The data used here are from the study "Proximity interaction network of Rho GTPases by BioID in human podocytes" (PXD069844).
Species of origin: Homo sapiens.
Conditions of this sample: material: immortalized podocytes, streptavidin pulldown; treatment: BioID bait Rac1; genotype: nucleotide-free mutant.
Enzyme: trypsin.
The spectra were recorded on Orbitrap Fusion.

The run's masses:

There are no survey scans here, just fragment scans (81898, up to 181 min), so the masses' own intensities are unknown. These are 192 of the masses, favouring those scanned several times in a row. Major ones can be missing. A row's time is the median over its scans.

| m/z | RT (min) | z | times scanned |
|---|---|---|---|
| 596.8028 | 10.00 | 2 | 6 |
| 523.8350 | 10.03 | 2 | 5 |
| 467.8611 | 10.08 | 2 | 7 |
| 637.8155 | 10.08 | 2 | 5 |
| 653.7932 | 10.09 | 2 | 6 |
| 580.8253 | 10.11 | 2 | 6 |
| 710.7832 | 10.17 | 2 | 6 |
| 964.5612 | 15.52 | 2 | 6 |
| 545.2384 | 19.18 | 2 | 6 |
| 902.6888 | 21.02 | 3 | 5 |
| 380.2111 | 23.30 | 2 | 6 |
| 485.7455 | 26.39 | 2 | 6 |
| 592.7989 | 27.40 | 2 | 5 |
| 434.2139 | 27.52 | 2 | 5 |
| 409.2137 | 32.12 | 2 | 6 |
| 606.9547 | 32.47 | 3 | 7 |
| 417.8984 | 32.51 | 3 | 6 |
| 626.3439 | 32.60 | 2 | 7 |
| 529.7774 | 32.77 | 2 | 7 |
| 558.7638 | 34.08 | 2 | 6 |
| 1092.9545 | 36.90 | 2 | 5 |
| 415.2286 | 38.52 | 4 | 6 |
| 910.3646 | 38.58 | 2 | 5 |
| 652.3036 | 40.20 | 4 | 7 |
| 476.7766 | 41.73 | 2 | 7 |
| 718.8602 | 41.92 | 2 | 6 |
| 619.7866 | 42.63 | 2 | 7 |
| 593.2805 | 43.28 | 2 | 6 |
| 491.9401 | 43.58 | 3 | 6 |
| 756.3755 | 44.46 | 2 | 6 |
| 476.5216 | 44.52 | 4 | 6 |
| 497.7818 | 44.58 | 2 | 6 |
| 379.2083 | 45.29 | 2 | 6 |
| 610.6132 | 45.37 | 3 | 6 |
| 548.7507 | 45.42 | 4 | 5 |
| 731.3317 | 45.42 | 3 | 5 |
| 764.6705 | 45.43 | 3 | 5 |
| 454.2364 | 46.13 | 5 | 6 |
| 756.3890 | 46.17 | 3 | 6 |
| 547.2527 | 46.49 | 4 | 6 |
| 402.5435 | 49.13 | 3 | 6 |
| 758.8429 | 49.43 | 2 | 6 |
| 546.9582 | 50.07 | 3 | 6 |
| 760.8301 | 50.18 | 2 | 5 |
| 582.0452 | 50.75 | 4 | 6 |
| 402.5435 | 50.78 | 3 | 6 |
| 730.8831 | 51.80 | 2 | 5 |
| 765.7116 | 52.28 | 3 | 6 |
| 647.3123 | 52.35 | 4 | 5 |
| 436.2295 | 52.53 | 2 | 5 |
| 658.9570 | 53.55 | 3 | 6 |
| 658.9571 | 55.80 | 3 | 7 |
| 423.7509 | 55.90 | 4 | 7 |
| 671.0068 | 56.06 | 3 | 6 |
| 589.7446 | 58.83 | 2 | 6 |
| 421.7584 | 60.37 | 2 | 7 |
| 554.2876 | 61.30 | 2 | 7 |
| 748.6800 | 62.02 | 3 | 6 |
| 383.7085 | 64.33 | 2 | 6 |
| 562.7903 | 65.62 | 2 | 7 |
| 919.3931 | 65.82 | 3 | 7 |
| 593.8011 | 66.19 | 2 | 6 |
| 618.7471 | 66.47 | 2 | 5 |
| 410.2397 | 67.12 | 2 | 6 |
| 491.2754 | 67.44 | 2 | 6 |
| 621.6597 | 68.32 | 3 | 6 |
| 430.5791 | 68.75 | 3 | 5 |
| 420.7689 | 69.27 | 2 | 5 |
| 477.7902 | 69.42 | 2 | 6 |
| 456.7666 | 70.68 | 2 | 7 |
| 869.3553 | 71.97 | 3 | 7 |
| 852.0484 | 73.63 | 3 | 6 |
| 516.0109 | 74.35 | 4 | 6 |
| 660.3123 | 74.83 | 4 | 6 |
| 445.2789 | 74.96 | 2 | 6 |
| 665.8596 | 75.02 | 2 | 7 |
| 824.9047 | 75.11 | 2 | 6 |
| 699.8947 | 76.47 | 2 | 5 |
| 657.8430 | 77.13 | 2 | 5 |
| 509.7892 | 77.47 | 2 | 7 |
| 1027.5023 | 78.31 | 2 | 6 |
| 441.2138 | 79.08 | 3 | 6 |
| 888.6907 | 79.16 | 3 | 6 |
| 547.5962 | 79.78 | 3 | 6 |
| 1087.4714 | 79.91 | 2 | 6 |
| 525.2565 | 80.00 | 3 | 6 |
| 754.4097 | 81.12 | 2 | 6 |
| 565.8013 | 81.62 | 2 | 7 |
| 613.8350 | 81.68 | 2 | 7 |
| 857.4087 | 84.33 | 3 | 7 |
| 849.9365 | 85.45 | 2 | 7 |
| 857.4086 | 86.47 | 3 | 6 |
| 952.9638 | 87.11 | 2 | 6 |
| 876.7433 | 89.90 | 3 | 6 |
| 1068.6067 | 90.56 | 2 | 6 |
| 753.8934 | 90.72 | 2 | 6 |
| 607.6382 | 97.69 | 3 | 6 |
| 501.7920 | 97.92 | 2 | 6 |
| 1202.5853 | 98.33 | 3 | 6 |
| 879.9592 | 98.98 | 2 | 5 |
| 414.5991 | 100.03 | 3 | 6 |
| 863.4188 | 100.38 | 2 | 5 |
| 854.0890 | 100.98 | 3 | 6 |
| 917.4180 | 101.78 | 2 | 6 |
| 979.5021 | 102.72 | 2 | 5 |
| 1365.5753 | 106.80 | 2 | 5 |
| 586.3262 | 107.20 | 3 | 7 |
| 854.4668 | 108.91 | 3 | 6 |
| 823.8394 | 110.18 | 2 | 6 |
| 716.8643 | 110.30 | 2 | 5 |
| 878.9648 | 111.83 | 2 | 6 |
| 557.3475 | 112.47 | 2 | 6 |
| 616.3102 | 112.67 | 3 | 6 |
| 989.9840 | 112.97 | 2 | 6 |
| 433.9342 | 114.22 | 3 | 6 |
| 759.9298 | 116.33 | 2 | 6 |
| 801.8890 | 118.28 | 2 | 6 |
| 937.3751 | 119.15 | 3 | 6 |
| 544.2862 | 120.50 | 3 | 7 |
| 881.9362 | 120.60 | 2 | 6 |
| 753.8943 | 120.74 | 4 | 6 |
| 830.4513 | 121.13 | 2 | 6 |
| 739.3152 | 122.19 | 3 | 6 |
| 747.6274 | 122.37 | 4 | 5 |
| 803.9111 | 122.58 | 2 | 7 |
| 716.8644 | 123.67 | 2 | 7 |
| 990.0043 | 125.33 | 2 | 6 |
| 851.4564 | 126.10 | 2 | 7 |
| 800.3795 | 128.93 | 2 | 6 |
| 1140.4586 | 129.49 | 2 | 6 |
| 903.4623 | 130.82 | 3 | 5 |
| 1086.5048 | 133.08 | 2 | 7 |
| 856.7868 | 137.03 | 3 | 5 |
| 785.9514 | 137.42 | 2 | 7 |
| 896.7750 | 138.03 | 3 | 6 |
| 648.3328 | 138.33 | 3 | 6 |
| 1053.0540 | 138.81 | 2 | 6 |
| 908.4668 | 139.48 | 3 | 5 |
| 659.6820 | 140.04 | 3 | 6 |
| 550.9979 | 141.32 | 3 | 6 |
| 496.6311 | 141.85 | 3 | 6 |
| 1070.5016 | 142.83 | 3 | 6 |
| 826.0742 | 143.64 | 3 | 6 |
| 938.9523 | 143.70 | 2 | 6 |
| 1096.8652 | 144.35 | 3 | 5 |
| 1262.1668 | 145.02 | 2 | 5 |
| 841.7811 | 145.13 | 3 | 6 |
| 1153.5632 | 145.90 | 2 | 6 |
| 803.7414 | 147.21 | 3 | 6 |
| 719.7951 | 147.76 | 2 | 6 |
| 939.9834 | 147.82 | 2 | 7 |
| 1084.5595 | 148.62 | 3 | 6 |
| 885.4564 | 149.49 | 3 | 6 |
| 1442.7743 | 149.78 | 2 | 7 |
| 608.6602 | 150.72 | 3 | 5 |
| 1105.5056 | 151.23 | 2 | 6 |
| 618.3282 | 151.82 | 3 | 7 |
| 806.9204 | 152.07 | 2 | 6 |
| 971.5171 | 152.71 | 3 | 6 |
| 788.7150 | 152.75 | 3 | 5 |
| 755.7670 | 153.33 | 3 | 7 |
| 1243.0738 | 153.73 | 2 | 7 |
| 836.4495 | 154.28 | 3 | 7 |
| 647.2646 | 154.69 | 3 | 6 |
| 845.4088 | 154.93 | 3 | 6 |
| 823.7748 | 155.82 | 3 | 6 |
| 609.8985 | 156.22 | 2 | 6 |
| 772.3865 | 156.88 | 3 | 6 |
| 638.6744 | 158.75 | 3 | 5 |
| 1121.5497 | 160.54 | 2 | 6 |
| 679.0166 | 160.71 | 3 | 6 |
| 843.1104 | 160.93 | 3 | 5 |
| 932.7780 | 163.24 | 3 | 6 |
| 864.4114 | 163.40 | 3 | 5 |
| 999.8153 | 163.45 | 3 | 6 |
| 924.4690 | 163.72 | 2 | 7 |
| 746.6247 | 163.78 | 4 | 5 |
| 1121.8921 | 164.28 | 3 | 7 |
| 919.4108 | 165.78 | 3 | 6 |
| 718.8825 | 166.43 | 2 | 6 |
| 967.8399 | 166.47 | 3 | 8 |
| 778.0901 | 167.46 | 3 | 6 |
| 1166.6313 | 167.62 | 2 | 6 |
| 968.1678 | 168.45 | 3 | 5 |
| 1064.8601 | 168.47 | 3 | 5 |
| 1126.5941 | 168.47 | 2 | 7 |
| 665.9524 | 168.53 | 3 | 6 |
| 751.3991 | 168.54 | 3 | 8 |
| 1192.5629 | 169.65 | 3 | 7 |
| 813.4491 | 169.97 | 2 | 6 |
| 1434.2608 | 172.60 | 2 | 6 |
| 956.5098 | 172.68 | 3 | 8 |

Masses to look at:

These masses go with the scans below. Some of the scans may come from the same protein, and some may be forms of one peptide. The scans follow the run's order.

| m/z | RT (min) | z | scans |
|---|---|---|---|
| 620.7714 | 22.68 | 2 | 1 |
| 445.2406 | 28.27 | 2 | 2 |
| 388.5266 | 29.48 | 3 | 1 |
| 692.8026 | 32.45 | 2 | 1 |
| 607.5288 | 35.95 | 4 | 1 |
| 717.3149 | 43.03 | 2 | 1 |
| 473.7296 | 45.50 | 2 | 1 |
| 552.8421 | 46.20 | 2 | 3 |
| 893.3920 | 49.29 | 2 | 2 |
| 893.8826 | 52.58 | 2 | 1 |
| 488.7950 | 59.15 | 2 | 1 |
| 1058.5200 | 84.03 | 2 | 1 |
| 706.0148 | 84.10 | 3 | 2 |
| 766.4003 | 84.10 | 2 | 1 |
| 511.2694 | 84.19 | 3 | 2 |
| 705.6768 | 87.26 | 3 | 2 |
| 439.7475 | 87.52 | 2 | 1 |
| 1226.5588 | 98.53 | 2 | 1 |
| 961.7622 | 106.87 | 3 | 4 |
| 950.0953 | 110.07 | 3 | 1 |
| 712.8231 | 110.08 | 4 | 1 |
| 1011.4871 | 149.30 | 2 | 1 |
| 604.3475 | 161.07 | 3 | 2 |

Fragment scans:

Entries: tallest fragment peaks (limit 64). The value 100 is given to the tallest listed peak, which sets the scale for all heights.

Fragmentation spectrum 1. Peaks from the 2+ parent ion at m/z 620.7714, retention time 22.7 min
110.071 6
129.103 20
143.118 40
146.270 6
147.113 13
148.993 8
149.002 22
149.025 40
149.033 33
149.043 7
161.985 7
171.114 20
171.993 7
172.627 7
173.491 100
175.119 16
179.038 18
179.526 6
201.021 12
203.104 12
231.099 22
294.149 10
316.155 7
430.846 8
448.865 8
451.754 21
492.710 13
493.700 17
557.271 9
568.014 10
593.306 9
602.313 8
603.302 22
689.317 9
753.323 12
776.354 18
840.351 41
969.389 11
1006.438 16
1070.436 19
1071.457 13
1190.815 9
Possible identities:
* AVTESSEQDM[Oxidation]K [99%]
Source protein: EH domain-binding protein 1 (EHBP1, Q8NDI1)
Marked peaks:
147.113,y1
294.149,y2
840.351,y7
969.389,y8
1070.436,y9
171.114,b2
129.103,y1-H2O
689.317,y6-CH4SO
1006.438,y9-CH4SO
143.118,a2

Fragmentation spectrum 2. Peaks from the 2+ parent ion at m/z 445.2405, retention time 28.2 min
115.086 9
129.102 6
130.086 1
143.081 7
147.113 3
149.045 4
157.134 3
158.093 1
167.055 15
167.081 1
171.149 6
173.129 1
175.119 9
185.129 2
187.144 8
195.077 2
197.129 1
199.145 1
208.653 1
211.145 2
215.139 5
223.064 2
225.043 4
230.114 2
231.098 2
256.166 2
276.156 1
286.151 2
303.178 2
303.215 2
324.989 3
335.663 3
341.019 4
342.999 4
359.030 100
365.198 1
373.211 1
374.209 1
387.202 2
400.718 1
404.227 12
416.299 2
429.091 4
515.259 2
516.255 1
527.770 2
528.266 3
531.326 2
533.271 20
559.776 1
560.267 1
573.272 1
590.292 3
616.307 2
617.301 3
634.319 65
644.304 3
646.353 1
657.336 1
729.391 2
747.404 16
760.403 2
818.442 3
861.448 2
Possible identities:
* AAITETQR [99%]
Source protein: EH domain-binding protein 1 (EHBP1, Q8NDI1)
Marked peaks:
175.119,y1
303.178,y2
404.227,y3
533.271,y4
634.319,y5
747.404,y6
374.209,y6 2+
818.442,y7
143.081,b2
256.166,b3
158.093,y1-NH3
286.151,y2-NH3
387.202,y3-NH3
515.259,y4-H2O
616.307,y5-H2O
617.301,y5-NH3
729.391,y6-H2O
365.198,y6-H2O 2+
400.718,y7-H2O 2+
115.086,a2
157.134,AI-CO internal
185.129,AI internal
187.144,IT-CO internal
197.129,IT-H2O internal
215.139,IT internal
230.114,TQ internal
231.098,TE internal

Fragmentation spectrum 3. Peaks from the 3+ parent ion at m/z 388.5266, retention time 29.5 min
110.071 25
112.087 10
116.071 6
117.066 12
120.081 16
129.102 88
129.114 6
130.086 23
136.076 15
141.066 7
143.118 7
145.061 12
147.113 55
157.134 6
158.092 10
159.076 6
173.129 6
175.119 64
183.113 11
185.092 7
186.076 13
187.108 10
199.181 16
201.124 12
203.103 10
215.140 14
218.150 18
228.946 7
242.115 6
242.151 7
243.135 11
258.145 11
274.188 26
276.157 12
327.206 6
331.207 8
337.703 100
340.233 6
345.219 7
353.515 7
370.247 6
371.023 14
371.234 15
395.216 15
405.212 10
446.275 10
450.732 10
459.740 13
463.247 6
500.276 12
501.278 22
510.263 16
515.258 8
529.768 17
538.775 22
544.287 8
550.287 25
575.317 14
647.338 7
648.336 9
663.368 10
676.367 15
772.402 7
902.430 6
Possible identities:
* SGTEDLRTER [99%]
Source protein: EH domain-binding protein 1 (EHBP1, Q8NDI1)
Marked peaks:
175.119,y1
405.212,y3
337.703,y5 2+
395.216,y6 2+
459.740,y7 2+
510.263,y8 2+
538.775,y9 2+
145.061,b2
158.092,y1-NH3
544.287,y4-NH3
772.402,y6-NH3
450.732,y7-H2O 2+
529.768,y9-H2O 2+
117.066,a2
112.087,imm(R-NH3)
129.114,imm(R)

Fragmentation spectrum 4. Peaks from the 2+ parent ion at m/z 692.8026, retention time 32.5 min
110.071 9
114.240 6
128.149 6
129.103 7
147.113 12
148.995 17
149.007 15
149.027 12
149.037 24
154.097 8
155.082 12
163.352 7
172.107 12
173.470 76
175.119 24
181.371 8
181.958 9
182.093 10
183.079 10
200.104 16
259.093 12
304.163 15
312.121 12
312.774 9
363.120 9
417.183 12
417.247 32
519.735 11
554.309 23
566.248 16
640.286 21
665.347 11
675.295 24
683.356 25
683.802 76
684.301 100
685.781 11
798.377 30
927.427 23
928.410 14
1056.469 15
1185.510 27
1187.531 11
Possible identities:
* QAEEEDEHLER [99%]
Source protein: EH domain-binding protein 1 (EHBP1, Q8NDI1)
Marked peaks:
175.119,y1
304.163,y2
417.247,y3
554.309,y4
683.356,y5
798.377,y6
927.427,y7
1056.469,y8
1185.510,y9
200.104,b2
665.347,y5-H2O
519.735,y8-H2O 2+
182.093,b2-H2O
183.079,b2-NH3
312.121,b3-NH3
172.107,a2
683.802,precursor-H2O 2+
684.301,precursor-NH3 2+
259.093,EE internal
110.071,imm(H)

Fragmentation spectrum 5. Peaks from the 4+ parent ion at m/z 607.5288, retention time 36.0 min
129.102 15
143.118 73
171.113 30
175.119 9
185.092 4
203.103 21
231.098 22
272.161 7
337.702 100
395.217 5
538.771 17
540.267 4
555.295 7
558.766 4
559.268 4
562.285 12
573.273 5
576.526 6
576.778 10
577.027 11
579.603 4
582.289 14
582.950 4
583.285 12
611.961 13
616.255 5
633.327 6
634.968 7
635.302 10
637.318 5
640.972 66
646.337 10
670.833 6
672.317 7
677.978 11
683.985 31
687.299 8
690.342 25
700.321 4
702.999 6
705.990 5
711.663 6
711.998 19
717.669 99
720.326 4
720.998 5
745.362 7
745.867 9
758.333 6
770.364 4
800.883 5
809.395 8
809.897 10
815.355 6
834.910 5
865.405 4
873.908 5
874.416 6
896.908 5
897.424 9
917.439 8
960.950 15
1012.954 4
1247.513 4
Possible identities: not identified

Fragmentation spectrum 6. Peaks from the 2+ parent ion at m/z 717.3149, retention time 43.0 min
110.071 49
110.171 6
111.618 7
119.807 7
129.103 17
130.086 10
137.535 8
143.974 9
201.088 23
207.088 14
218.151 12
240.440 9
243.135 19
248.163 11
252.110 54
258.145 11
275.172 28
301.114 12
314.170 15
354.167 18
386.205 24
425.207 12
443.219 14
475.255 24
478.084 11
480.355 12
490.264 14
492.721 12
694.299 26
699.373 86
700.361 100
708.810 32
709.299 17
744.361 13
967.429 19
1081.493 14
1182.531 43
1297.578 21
Possible identities:
* HNTNTATPFC[Carboxymethyl]NR [90%]
Source protein: EH domain-binding protein 1 (EHBP1, Q8NDI1)
Marked peaks:
694.299,y5
967.429,y8
1081.493,y9
1182.531,y10
252.110,b2
492.721,b9 2+
708.810,precursor-NH3 2+
110.071,imm(H)

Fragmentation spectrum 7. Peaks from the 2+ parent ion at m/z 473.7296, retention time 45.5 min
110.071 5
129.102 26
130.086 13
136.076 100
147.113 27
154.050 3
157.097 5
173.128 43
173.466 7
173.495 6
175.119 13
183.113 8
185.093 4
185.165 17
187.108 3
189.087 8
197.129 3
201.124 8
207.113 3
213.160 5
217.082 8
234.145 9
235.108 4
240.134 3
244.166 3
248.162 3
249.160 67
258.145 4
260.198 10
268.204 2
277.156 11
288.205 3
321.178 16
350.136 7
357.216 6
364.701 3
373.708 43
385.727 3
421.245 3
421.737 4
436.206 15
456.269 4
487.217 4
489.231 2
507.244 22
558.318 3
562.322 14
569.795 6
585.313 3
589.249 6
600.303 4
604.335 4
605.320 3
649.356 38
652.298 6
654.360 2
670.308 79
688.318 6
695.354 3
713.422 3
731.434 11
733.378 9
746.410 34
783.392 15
Possible identities:
* YLYADSSK [99%]
Source protein: EH domain-binding protein 1 (EHBP1, Q8NDI1)
Marked peaks:
147.113,y1
234.145,y2
321.178,y3
436.206,y4
507.244,y5
670.308,y6
783.392,y7
277.156,b2
129.102,y1-H2O
130.086,y1-NH3
489.231,y5-H2O
652.298,y6-H2O
249.160,a2
207.113,YA-CO internal
235.108,YA internal
350.136,YAD internal
136.076,imm(Y)

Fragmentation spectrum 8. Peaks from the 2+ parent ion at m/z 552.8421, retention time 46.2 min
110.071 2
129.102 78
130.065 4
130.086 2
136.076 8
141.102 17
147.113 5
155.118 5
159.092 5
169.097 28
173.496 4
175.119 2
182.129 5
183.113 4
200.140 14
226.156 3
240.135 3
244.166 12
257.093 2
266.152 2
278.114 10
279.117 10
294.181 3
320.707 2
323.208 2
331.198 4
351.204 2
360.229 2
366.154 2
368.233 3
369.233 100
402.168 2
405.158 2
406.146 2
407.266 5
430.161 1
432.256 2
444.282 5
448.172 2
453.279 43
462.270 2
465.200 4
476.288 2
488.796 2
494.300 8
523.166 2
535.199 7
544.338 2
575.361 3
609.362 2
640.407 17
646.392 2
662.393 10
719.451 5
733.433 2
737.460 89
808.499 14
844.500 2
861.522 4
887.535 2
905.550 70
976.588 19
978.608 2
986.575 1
Possible identities:
* KAPAPPVLSPK [99%]
Source protein: EH domain-binding protein 1 (EHBP1, Q8NDI1)
Marked peaks:
147.113,y1
244.166,y2
331.198,y3
444.282,y4
640.407,y6
320.707,y6 2+
737.460,y7
369.233,y7 2+
808.499,y8
905.550,y9
453.279,y9 2+
976.588,y10
488.796,y10 2+
200.140,b2
368.233,b4
861.522,b9
129.102,y1-H2O
130.086,y1-NH3
226.156,y2-H2O
719.451,y7-H2O
360.229,y7-H2O 2+
887.535,y9-H2O
182.129,b2-H2O
183.113,b2-NH3
351.204,b4-NH3
844.500,b9-NH3
544.338,precursor-NH3 2+
141.102,AP-CO internal
169.097,AP internal
240.135,APA internal
266.152,PAP internal
294.181,PPV internal
407.266,PPVL internal
462.270,PAPPV internal
494.300,PPVLS internal
575.361,PAPPVL internal

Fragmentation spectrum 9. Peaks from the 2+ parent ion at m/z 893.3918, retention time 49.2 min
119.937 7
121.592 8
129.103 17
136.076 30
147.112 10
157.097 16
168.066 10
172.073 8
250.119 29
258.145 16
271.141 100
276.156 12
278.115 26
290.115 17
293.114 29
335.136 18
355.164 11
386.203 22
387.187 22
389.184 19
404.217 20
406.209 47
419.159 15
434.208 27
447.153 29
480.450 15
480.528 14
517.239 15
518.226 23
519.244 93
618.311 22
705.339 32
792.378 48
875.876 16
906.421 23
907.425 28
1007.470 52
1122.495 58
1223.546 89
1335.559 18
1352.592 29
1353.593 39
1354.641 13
Possible identities:
* VGNYETDTNSSVDQEK [99%]
Source protein: EH domain-binding protein 1 (EHBP1, Q8NDI1)
Marked peaks:
147.112,y1
276.156,y2
404.217,y3
519.244,y4
618.311,y5
705.339,y6
792.378,y7
906.421,y8
1007.470,y9
1122.495,y10
1223.546,y11
1352.592,y12
157.097,b2
271.141,b3
434.208,b4
258.145,y2-H2O
386.203,y3-H2O
387.187,y3-NH3
1335.559,y12-NH3
129.103,a2
406.209,a4
172.073,GN internal
250.119,NY-CO internal
278.115,NY internal
293.114,YE internal
335.136,GNY internal
136.076,imm(Y)
1353.593,y12 M+1

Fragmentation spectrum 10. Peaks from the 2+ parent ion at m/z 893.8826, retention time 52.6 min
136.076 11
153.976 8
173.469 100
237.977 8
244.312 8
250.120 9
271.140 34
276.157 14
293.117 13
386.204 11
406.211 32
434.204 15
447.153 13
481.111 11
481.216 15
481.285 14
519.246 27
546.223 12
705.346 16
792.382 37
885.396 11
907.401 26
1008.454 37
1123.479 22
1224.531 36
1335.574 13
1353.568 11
Against scan 9, this peptide measures about 0.98 Da heavier. Recurring here: that scan's b3, b4, y2, y4, y6 and y7. Moved by the same mass: that scan's y8 to 907.401, y9 to 1008.454, y10 to 1123.479, y11 to 1224.531, y12 to 1353.568.
Possible identities:
* VGNYETDTN[Deamidated]SSVDQEK [99%]
Source protein: EH domain-binding protein 1 (EHBP1, Q8NDI1)
Marked peaks:
276.157,y2
519.246,y4
705.346,y6
792.382,y7
907.401,y8
1008.454,y9
1123.479,y10
1224.531,y11
1353.568,y12
271.140,b3
434.204,b4
386.204,y3-H2O
1335.574,y12-H2O
546.223,b5-NH3
406.211,a4
293.117,YE internal
136.076,imm(Y)

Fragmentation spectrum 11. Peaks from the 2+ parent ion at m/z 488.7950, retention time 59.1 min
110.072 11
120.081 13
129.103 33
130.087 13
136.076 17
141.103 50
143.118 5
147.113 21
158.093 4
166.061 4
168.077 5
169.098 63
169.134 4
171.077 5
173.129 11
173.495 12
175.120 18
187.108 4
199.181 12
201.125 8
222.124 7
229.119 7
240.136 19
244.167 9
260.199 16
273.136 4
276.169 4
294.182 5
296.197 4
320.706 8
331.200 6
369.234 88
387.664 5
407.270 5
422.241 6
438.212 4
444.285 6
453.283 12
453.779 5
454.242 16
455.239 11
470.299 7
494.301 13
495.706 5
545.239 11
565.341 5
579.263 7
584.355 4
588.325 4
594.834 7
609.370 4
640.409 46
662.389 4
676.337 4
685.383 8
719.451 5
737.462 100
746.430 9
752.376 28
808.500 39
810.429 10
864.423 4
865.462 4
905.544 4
Compared with scan 8, this peptide measures about 128.09 Da lighter. Shared peaks include that scan's y4, y6, y6 2+, y7, y7 2+, y8, y9 and y9 2+. Moved by the same mass: that scan's b4 to 240.136 (b3 here).
Possible identities:
* APAPPVLSPK [99%]
Source protein: EH domain-binding protein 1 (EHBP1, Q8NDI1)
Marked peaks:
147.113,y1
244.167,y2
331.200,y3
444.285,y4
640.409,y6
320.706,y6 2+
737.462,y7
369.234,y7 2+
808.500,y8
905.544,y9
453.283,y9 2+
169.098,b2
240.136,b3
129.103,y1-H2O
130.087,y1-NH3
719.451,y7-H2O
222.124,b3-H2O
141.103,a2
173.129,LS-CO internal
201.125,LS internal
294.182,PPV internal
407.270,PPVL internal
494.301,PPVLS internal

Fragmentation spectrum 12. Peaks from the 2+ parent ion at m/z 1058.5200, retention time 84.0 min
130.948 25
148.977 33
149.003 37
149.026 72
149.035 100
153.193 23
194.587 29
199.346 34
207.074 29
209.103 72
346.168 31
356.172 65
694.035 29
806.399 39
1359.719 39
Possible identities:
* AHFSGQELNVVQIEENSSK [60%]
Source protein: EH domain-binding protein 1 (EHBP1, Q8NDI1), if the peptide is right
Marked peaks:
806.399,y7
1359.719,y12
209.103,b2
356.172,b3

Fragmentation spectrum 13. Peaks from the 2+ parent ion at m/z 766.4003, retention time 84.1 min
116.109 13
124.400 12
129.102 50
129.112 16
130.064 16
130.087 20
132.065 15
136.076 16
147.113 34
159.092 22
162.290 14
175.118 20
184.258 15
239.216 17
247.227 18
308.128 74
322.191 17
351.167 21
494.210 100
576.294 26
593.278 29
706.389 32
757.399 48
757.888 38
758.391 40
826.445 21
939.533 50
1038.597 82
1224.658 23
Possible identities:
* KPNASQSLLVWC[Carboxymethyl]K [90%]
Source protein: EH domain-binding protein 1 (EHBP1, Q8NDI1)
Marked peaks:
147.113,y1
308.128,y2
494.210,y3
593.278,y4
826.445,b8
939.533,b9
1038.597,b10
129.102,y1-H2O
130.087,y1-NH3
322.191,b3-H2O
757.399,precursor-H2O 2+
757.888,precursor-NH3 2+
159.092,imm(W)
758.391,precursor-NH3 2+ M+1

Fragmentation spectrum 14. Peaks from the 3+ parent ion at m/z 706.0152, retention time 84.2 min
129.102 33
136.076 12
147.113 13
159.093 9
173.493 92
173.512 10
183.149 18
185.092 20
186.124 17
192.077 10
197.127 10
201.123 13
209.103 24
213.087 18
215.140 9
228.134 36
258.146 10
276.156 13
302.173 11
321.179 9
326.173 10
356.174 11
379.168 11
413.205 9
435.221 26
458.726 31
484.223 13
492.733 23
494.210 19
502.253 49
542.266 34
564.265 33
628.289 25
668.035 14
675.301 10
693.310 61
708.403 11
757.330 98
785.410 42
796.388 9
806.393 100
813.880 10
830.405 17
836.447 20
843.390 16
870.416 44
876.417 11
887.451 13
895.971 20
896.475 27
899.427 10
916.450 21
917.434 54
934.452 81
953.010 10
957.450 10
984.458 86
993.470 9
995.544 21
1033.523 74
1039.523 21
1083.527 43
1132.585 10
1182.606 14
Possible identities:
* AHFSGQELNVVQIEENSSK [99%]
Source protein: EH domain-binding protein 1 (EHBP1, Q8NDI1)
Marked peaks:
147.113,y1
321.179,y3
435.221,y4
564.265,y5
693.310,y6
806.393,y7
934.452,y8
1033.523,y9
1132.585,y10
209.103,b2
356.174,b3
628.289,b6
757.330,b7
379.168,b7 2+
870.416,b8
984.458,b9
492.733,b9 2+
1083.527,b10
542.266,b10 2+
1182.606,b11
129.102,y1-H2O
675.301,y6-H2O
916.450,y8-H2O
917.434,y8-NH3
458.726,y8-H2O 2+
484.223,b9-NH3 2+
228.134,LN internal

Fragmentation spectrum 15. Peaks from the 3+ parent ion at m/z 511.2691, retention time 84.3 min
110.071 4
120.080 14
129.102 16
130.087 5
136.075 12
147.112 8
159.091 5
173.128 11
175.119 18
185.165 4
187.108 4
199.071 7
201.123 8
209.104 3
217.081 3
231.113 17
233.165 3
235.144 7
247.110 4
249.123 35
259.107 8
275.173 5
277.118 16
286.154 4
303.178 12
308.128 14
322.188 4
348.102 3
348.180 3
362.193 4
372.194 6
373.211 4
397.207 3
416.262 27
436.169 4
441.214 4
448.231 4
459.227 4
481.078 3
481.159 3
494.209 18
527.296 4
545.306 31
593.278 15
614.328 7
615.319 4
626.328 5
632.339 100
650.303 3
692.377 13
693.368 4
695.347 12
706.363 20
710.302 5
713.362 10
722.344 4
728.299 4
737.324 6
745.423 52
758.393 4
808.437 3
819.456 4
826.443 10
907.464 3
The same neutral mass as scan 13, at another charge and at about the same time. Shared peaks include that scan's b8, y1, y2, y3 and y4.
Possible identities:
* KPNASQSLLVWC[Carboxymethyl]K [99%]
Source protein: EH domain-binding protein 1 (EHBP1, Q8NDI1)
Marked peaks:
147.112,y1
308.128,y2
494.209,y3
593.278,y4
706.363,y5
819.456,y6
626.328,b6
713.362,b7
826.443,b8
129.102,y1-H2O
130.087,y1-NH3
322.188,b3-H2O
695.347,b7-H2O
348.180,b7-H2O 2+
808.437,b8-H2O
159.091,imm(W)

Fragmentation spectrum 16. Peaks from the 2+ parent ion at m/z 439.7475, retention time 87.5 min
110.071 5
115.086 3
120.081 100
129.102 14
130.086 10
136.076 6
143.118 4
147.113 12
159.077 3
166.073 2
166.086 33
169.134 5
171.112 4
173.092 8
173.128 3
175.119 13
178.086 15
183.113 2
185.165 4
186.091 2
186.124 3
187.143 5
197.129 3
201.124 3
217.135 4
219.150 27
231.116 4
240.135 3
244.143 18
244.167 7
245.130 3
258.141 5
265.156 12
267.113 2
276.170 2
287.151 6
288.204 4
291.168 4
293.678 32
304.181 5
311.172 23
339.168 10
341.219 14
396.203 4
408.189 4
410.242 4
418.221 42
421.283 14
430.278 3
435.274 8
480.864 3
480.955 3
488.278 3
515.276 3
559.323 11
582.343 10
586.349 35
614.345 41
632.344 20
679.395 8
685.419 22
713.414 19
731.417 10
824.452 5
Possible identities:
* FRNPVVF [98%]
Source protein: EH domain-binding protein 1 (EHBP1, Q8NDI1)
Marked peaks:
166.086,y1
265.156,y2
731.417,y6
304.181,b2
418.221,b3
515.276,b4
258.141,b4 2+
614.345,b5
713.414,b6
287.151,b2-NH3
586.349,a5
685.419,a6
311.172,NPV internal
410.242,NPVV internal
120.081,imm(F)

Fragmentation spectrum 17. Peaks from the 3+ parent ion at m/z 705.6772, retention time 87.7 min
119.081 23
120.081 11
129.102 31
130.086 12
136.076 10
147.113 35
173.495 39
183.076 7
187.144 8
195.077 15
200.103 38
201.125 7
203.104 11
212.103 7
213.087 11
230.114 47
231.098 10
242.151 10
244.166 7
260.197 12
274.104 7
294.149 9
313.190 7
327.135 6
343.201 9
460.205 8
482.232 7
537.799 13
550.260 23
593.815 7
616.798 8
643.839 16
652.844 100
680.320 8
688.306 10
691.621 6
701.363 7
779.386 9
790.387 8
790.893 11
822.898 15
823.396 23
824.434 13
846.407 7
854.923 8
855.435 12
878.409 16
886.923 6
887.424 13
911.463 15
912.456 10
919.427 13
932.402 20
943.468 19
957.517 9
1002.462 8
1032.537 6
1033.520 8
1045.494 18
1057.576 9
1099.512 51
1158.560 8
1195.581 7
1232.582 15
Possible identities:
* TQLQSFSQYIENRPEM[Oxidation]K [99%]
Source protein: EH domain-binding protein 1 (EHBP1, Q8NDI1)
Marked peaks:
147.113,y1
294.149,y2
212.103,y3 2+
790.387,y6
919.427,y7
1195.581,y9
779.386,y12 2+
822.898,y13 2+
886.923,y14 2+
943.468,y15 2+
230.114,b2
343.201,b3
129.102,y1-H2O
130.086,y1-NH3
855.435,y7-CH4SO
790.893,y13-CH4SO 2+
854.923,y14-CH4SO 2+
878.409,y14-NH3 2+
911.463,y15-CH4SO 2+
213.087,b2-NH3
120.081,imm(F)
136.076,imm(Y)
823.396,y13 2+ M+1
887.424,y14 2+ M+1
Another precursor seems to contribute: AQIPEGDYLSYR [z=2] - b2 200.103, b3 313.190, y5 701.363, y8 1002.462, y9 1099.512

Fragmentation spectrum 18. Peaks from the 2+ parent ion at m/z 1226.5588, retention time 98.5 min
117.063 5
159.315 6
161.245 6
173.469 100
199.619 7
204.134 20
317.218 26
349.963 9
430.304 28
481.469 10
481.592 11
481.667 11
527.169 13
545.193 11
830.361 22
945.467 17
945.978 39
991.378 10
Possible identities:
* TSGSDDPGIC[Carboxymethyl]SNTDSTQAQVLLGK [90%]
Source protein: EH domain-binding protein 1 (EHBP1, Q8NDI1)
Marked peaks:
204.134,y2
317.218,y3
430.304,y4
945.467,y18 2+
830.361,b9
991.378,b10

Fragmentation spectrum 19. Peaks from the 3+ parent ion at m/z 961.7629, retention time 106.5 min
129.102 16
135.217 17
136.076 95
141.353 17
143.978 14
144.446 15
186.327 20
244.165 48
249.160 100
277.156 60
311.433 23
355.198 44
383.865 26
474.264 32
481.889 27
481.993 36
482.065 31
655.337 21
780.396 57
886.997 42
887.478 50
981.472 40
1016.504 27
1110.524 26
Possible identities:
* YLYADSSKTEEEELDESNPFYEPK [60%]
Source protein: EH domain-binding protein 1 (EHBP1, Q8NDI1), if the peptide is right
Marked peaks:
244.165,y2
780.396,y6
981.472,y8
1110.524,y9
277.156,b2
129.102,y1-H2O
355.198,y3-H2O
249.160,a2
136.076,imm(Y)

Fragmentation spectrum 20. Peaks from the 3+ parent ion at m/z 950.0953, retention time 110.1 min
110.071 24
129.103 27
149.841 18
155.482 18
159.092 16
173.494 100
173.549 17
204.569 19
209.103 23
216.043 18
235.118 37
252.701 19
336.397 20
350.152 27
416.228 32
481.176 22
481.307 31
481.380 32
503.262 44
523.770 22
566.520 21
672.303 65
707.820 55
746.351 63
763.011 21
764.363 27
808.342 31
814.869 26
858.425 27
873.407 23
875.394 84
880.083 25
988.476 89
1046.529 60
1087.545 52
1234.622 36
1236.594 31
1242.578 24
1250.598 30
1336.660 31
Possible identities:
* DPHAEEFEDKEWTFVIENESPSGR [90%]
Source protein: EH domain-binding protein 1 (EHBP1, Q8NDI1)
Marked peaks:
416.228,y4
503.262,y5
746.351,y7
875.394,y8
988.476,y9
1087.545,y10
1234.622,y11
350.152,b3
808.342,b7-H2O
110.071,imm(H)
159.092,imm(W)

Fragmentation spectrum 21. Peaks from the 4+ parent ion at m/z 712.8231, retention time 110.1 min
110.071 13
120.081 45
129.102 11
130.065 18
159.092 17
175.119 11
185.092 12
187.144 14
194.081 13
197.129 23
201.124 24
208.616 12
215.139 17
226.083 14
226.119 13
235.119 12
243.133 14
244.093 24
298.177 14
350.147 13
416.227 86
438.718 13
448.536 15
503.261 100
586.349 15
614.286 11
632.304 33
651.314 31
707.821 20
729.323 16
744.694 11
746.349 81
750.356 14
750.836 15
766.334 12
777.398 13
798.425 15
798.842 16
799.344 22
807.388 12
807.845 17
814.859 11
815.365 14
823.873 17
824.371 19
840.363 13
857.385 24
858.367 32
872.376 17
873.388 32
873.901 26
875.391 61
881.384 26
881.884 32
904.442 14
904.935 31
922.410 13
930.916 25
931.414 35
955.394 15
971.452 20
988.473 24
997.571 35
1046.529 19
The same neutral mass as scan 20, in a different charge state and at about the same time. The peaks in common include that scan's b3, y4, y5, y7, y8 and y9.
Possible identities:
* DPHAEEFEDKEWTFVIENESPSGR [90%]
Source protein: EH domain-binding protein 1 (EHBP1, Q8NDI1)
Marked peaks:
175.119,y1
416.227,y4
208.616,y4 2+
503.261,y5
632.304,y6
746.349,y7
875.391,y8
988.473,y9
350.147,b3
955.394,b8
807.845,b13 2+
881.384,b14 2+
930.916,b15 2+
243.133,y5-H2O 2+
614.286,y6-H2O
729.323,y7-NH3
857.385,y8-H2O
858.367,y8-NH3
971.452,y9-NH3
798.842,b13-H2O 2+
799.344,b13-NH3 2+
872.376,b14-H2O 2+
922.410,b15-NH3 2+
185.092,a2
226.083,EN-H2O internal
235.119,PH internal
244.093,EN internal
110.071,imm(H)
120.081,imm(F)
159.092,imm(W)
881.884,b14 2+ M+1
931.414,b15 2+ M+1

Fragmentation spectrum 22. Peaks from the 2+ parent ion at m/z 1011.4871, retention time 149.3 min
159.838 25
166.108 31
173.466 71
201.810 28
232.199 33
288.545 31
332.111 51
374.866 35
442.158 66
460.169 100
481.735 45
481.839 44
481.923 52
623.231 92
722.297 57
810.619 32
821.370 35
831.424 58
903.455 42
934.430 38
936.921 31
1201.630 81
Possible identities:
* [Formyl]-DTSQYVVGELAALENEQK [40%]
Source protein: EH domain-binding protein 1 (EHBP1, Q8NDI1), if the peptide is right
Marked peaks:
831.424,y7
332.111,b3
460.169,b4
623.231,b5
722.297,b6
821.370,b7
442.158,b4-H2O

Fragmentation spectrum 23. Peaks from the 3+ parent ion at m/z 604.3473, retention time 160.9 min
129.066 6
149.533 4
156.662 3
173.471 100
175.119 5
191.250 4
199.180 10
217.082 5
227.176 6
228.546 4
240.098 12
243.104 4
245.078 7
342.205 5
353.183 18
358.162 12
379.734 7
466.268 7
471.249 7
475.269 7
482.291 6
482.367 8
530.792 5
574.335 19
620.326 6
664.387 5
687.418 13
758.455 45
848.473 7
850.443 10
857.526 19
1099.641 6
Possible identities:
* EQLLLDELVALVNK[Carboxymethyl]R [75%]
Source protein: EH domain-binding protein 1 (EHBP1, Q8NDI1), if the peptide is right
Marked peaks:
175.119,y1
475.269,y3
574.335,y4
687.418,y5
758.455,y6
379.734,y6 2+
857.526,y7
1099.641,y9
664.387,y11 2+
240.098,b2-H2O
353.183,b3-H2O
466.268,b4-H2O
199.180,LL-CO internal
217.082,DE-CO internal
227.176,LL internal
245.078,DE internal
342.205,LLD internal
358.162,LDE internal
471.249,LLDE internal

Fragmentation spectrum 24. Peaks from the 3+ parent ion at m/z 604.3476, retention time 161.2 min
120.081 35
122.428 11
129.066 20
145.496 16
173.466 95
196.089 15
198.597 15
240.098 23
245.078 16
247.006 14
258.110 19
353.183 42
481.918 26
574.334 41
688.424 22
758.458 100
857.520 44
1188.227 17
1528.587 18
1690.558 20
Possible identities:
* EQLLLDELVALVNK[Carboxymethyl]R [35%]
Source protein: EH domain-binding protein 1 (EHBP1, Q8NDI1), if the peptide is right
Marked peaks:
574.334,y4
758.458,y6
857.520,y7
258.110,b2
240.098,b2-H2O
353.183,b3-H2O
245.078,DE internal

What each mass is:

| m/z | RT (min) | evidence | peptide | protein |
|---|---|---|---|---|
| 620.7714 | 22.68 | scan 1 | AVTESSEQDM[Oxidation]K | EHBP1 |
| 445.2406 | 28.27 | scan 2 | AAITETQR | EHBP1 |
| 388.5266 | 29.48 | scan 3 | SGTEDLRTER | EHBP1 |
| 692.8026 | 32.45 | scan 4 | QAEEEDEHLER | EHBP1 |
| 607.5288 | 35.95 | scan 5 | unassigned | - |
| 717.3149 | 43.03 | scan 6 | HNTNTATPFC[Carboxymethyl]NR | EHBP1 |
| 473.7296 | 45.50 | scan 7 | YLYADSSK | EHBP1 |
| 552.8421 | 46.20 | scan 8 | KAPAPPVLSPK | EHBP1 |
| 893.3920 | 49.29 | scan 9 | VGNYETDTNSSVDQEK | EHBP1 |
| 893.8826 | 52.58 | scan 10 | VGNYETDTN[Deamidated]SSVDQEK | EHBP1 |
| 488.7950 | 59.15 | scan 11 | APAPPVLSPK | EHBP1 |
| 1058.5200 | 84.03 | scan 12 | AHFSGQELNVVQIEENSSK (uncertain) | EHBP1, if the peptide is right |
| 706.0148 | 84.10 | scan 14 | AHFSGQELNVVQIEENSSK | EHBP1 |
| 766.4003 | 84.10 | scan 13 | KPNASQSLLVWC[Carboxymethyl]K | EHBP1 |
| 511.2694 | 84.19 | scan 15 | KPNASQSLLVWC[Carboxymethyl]K | EHBP1 |
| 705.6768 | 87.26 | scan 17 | TQLQSFSQYIENRPEM[Oxidation]K | EHBP1 |
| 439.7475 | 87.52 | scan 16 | FRNPVVF | EHBP1 |
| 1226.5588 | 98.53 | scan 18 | TSGSDDPGIC[Carboxymethyl]SNTDSTQAQVLLGK | EHBP1 |
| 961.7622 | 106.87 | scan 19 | YLYADSSKTEEEELDESNPFYEPK (uncertain) | EHBP1, if the peptide is right |
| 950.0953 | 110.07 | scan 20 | DPHAEEFEDKEWTFVIENESPSGR | EHBP1 |
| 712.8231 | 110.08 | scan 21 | DPHAEEFEDKEWTFVIENESPSGR | EHBP1 |
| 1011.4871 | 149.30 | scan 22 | [Formyl]-DTSQYVVGELAALENEQK (only a guess) | EHBP1, if the peptide is right |
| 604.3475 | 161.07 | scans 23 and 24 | EQLLLDELVALVNK[Carboxymethyl]R (uncertain) | EHBP1, if the peptide is right |

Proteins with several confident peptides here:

- Scans 1, 2, 3, 4, 6, 7, 8, 9, 10, 11, 13, 14, 15, 16, 17, 18, 20 and 21: 15 peptides of EH domain-binding protein 1 (EHBP1, Q8NDI1). These scans cover residues 87-110, 353-360, 400-410, 442-454, 545-563, 568-583, 663-686, 840-851, 972-992, 1000-1006, 1015-1031, 1048-1055 and 1202-1212 of its 1231 residues. Scans 12, 19, 22, 23 and 24 may belong here too.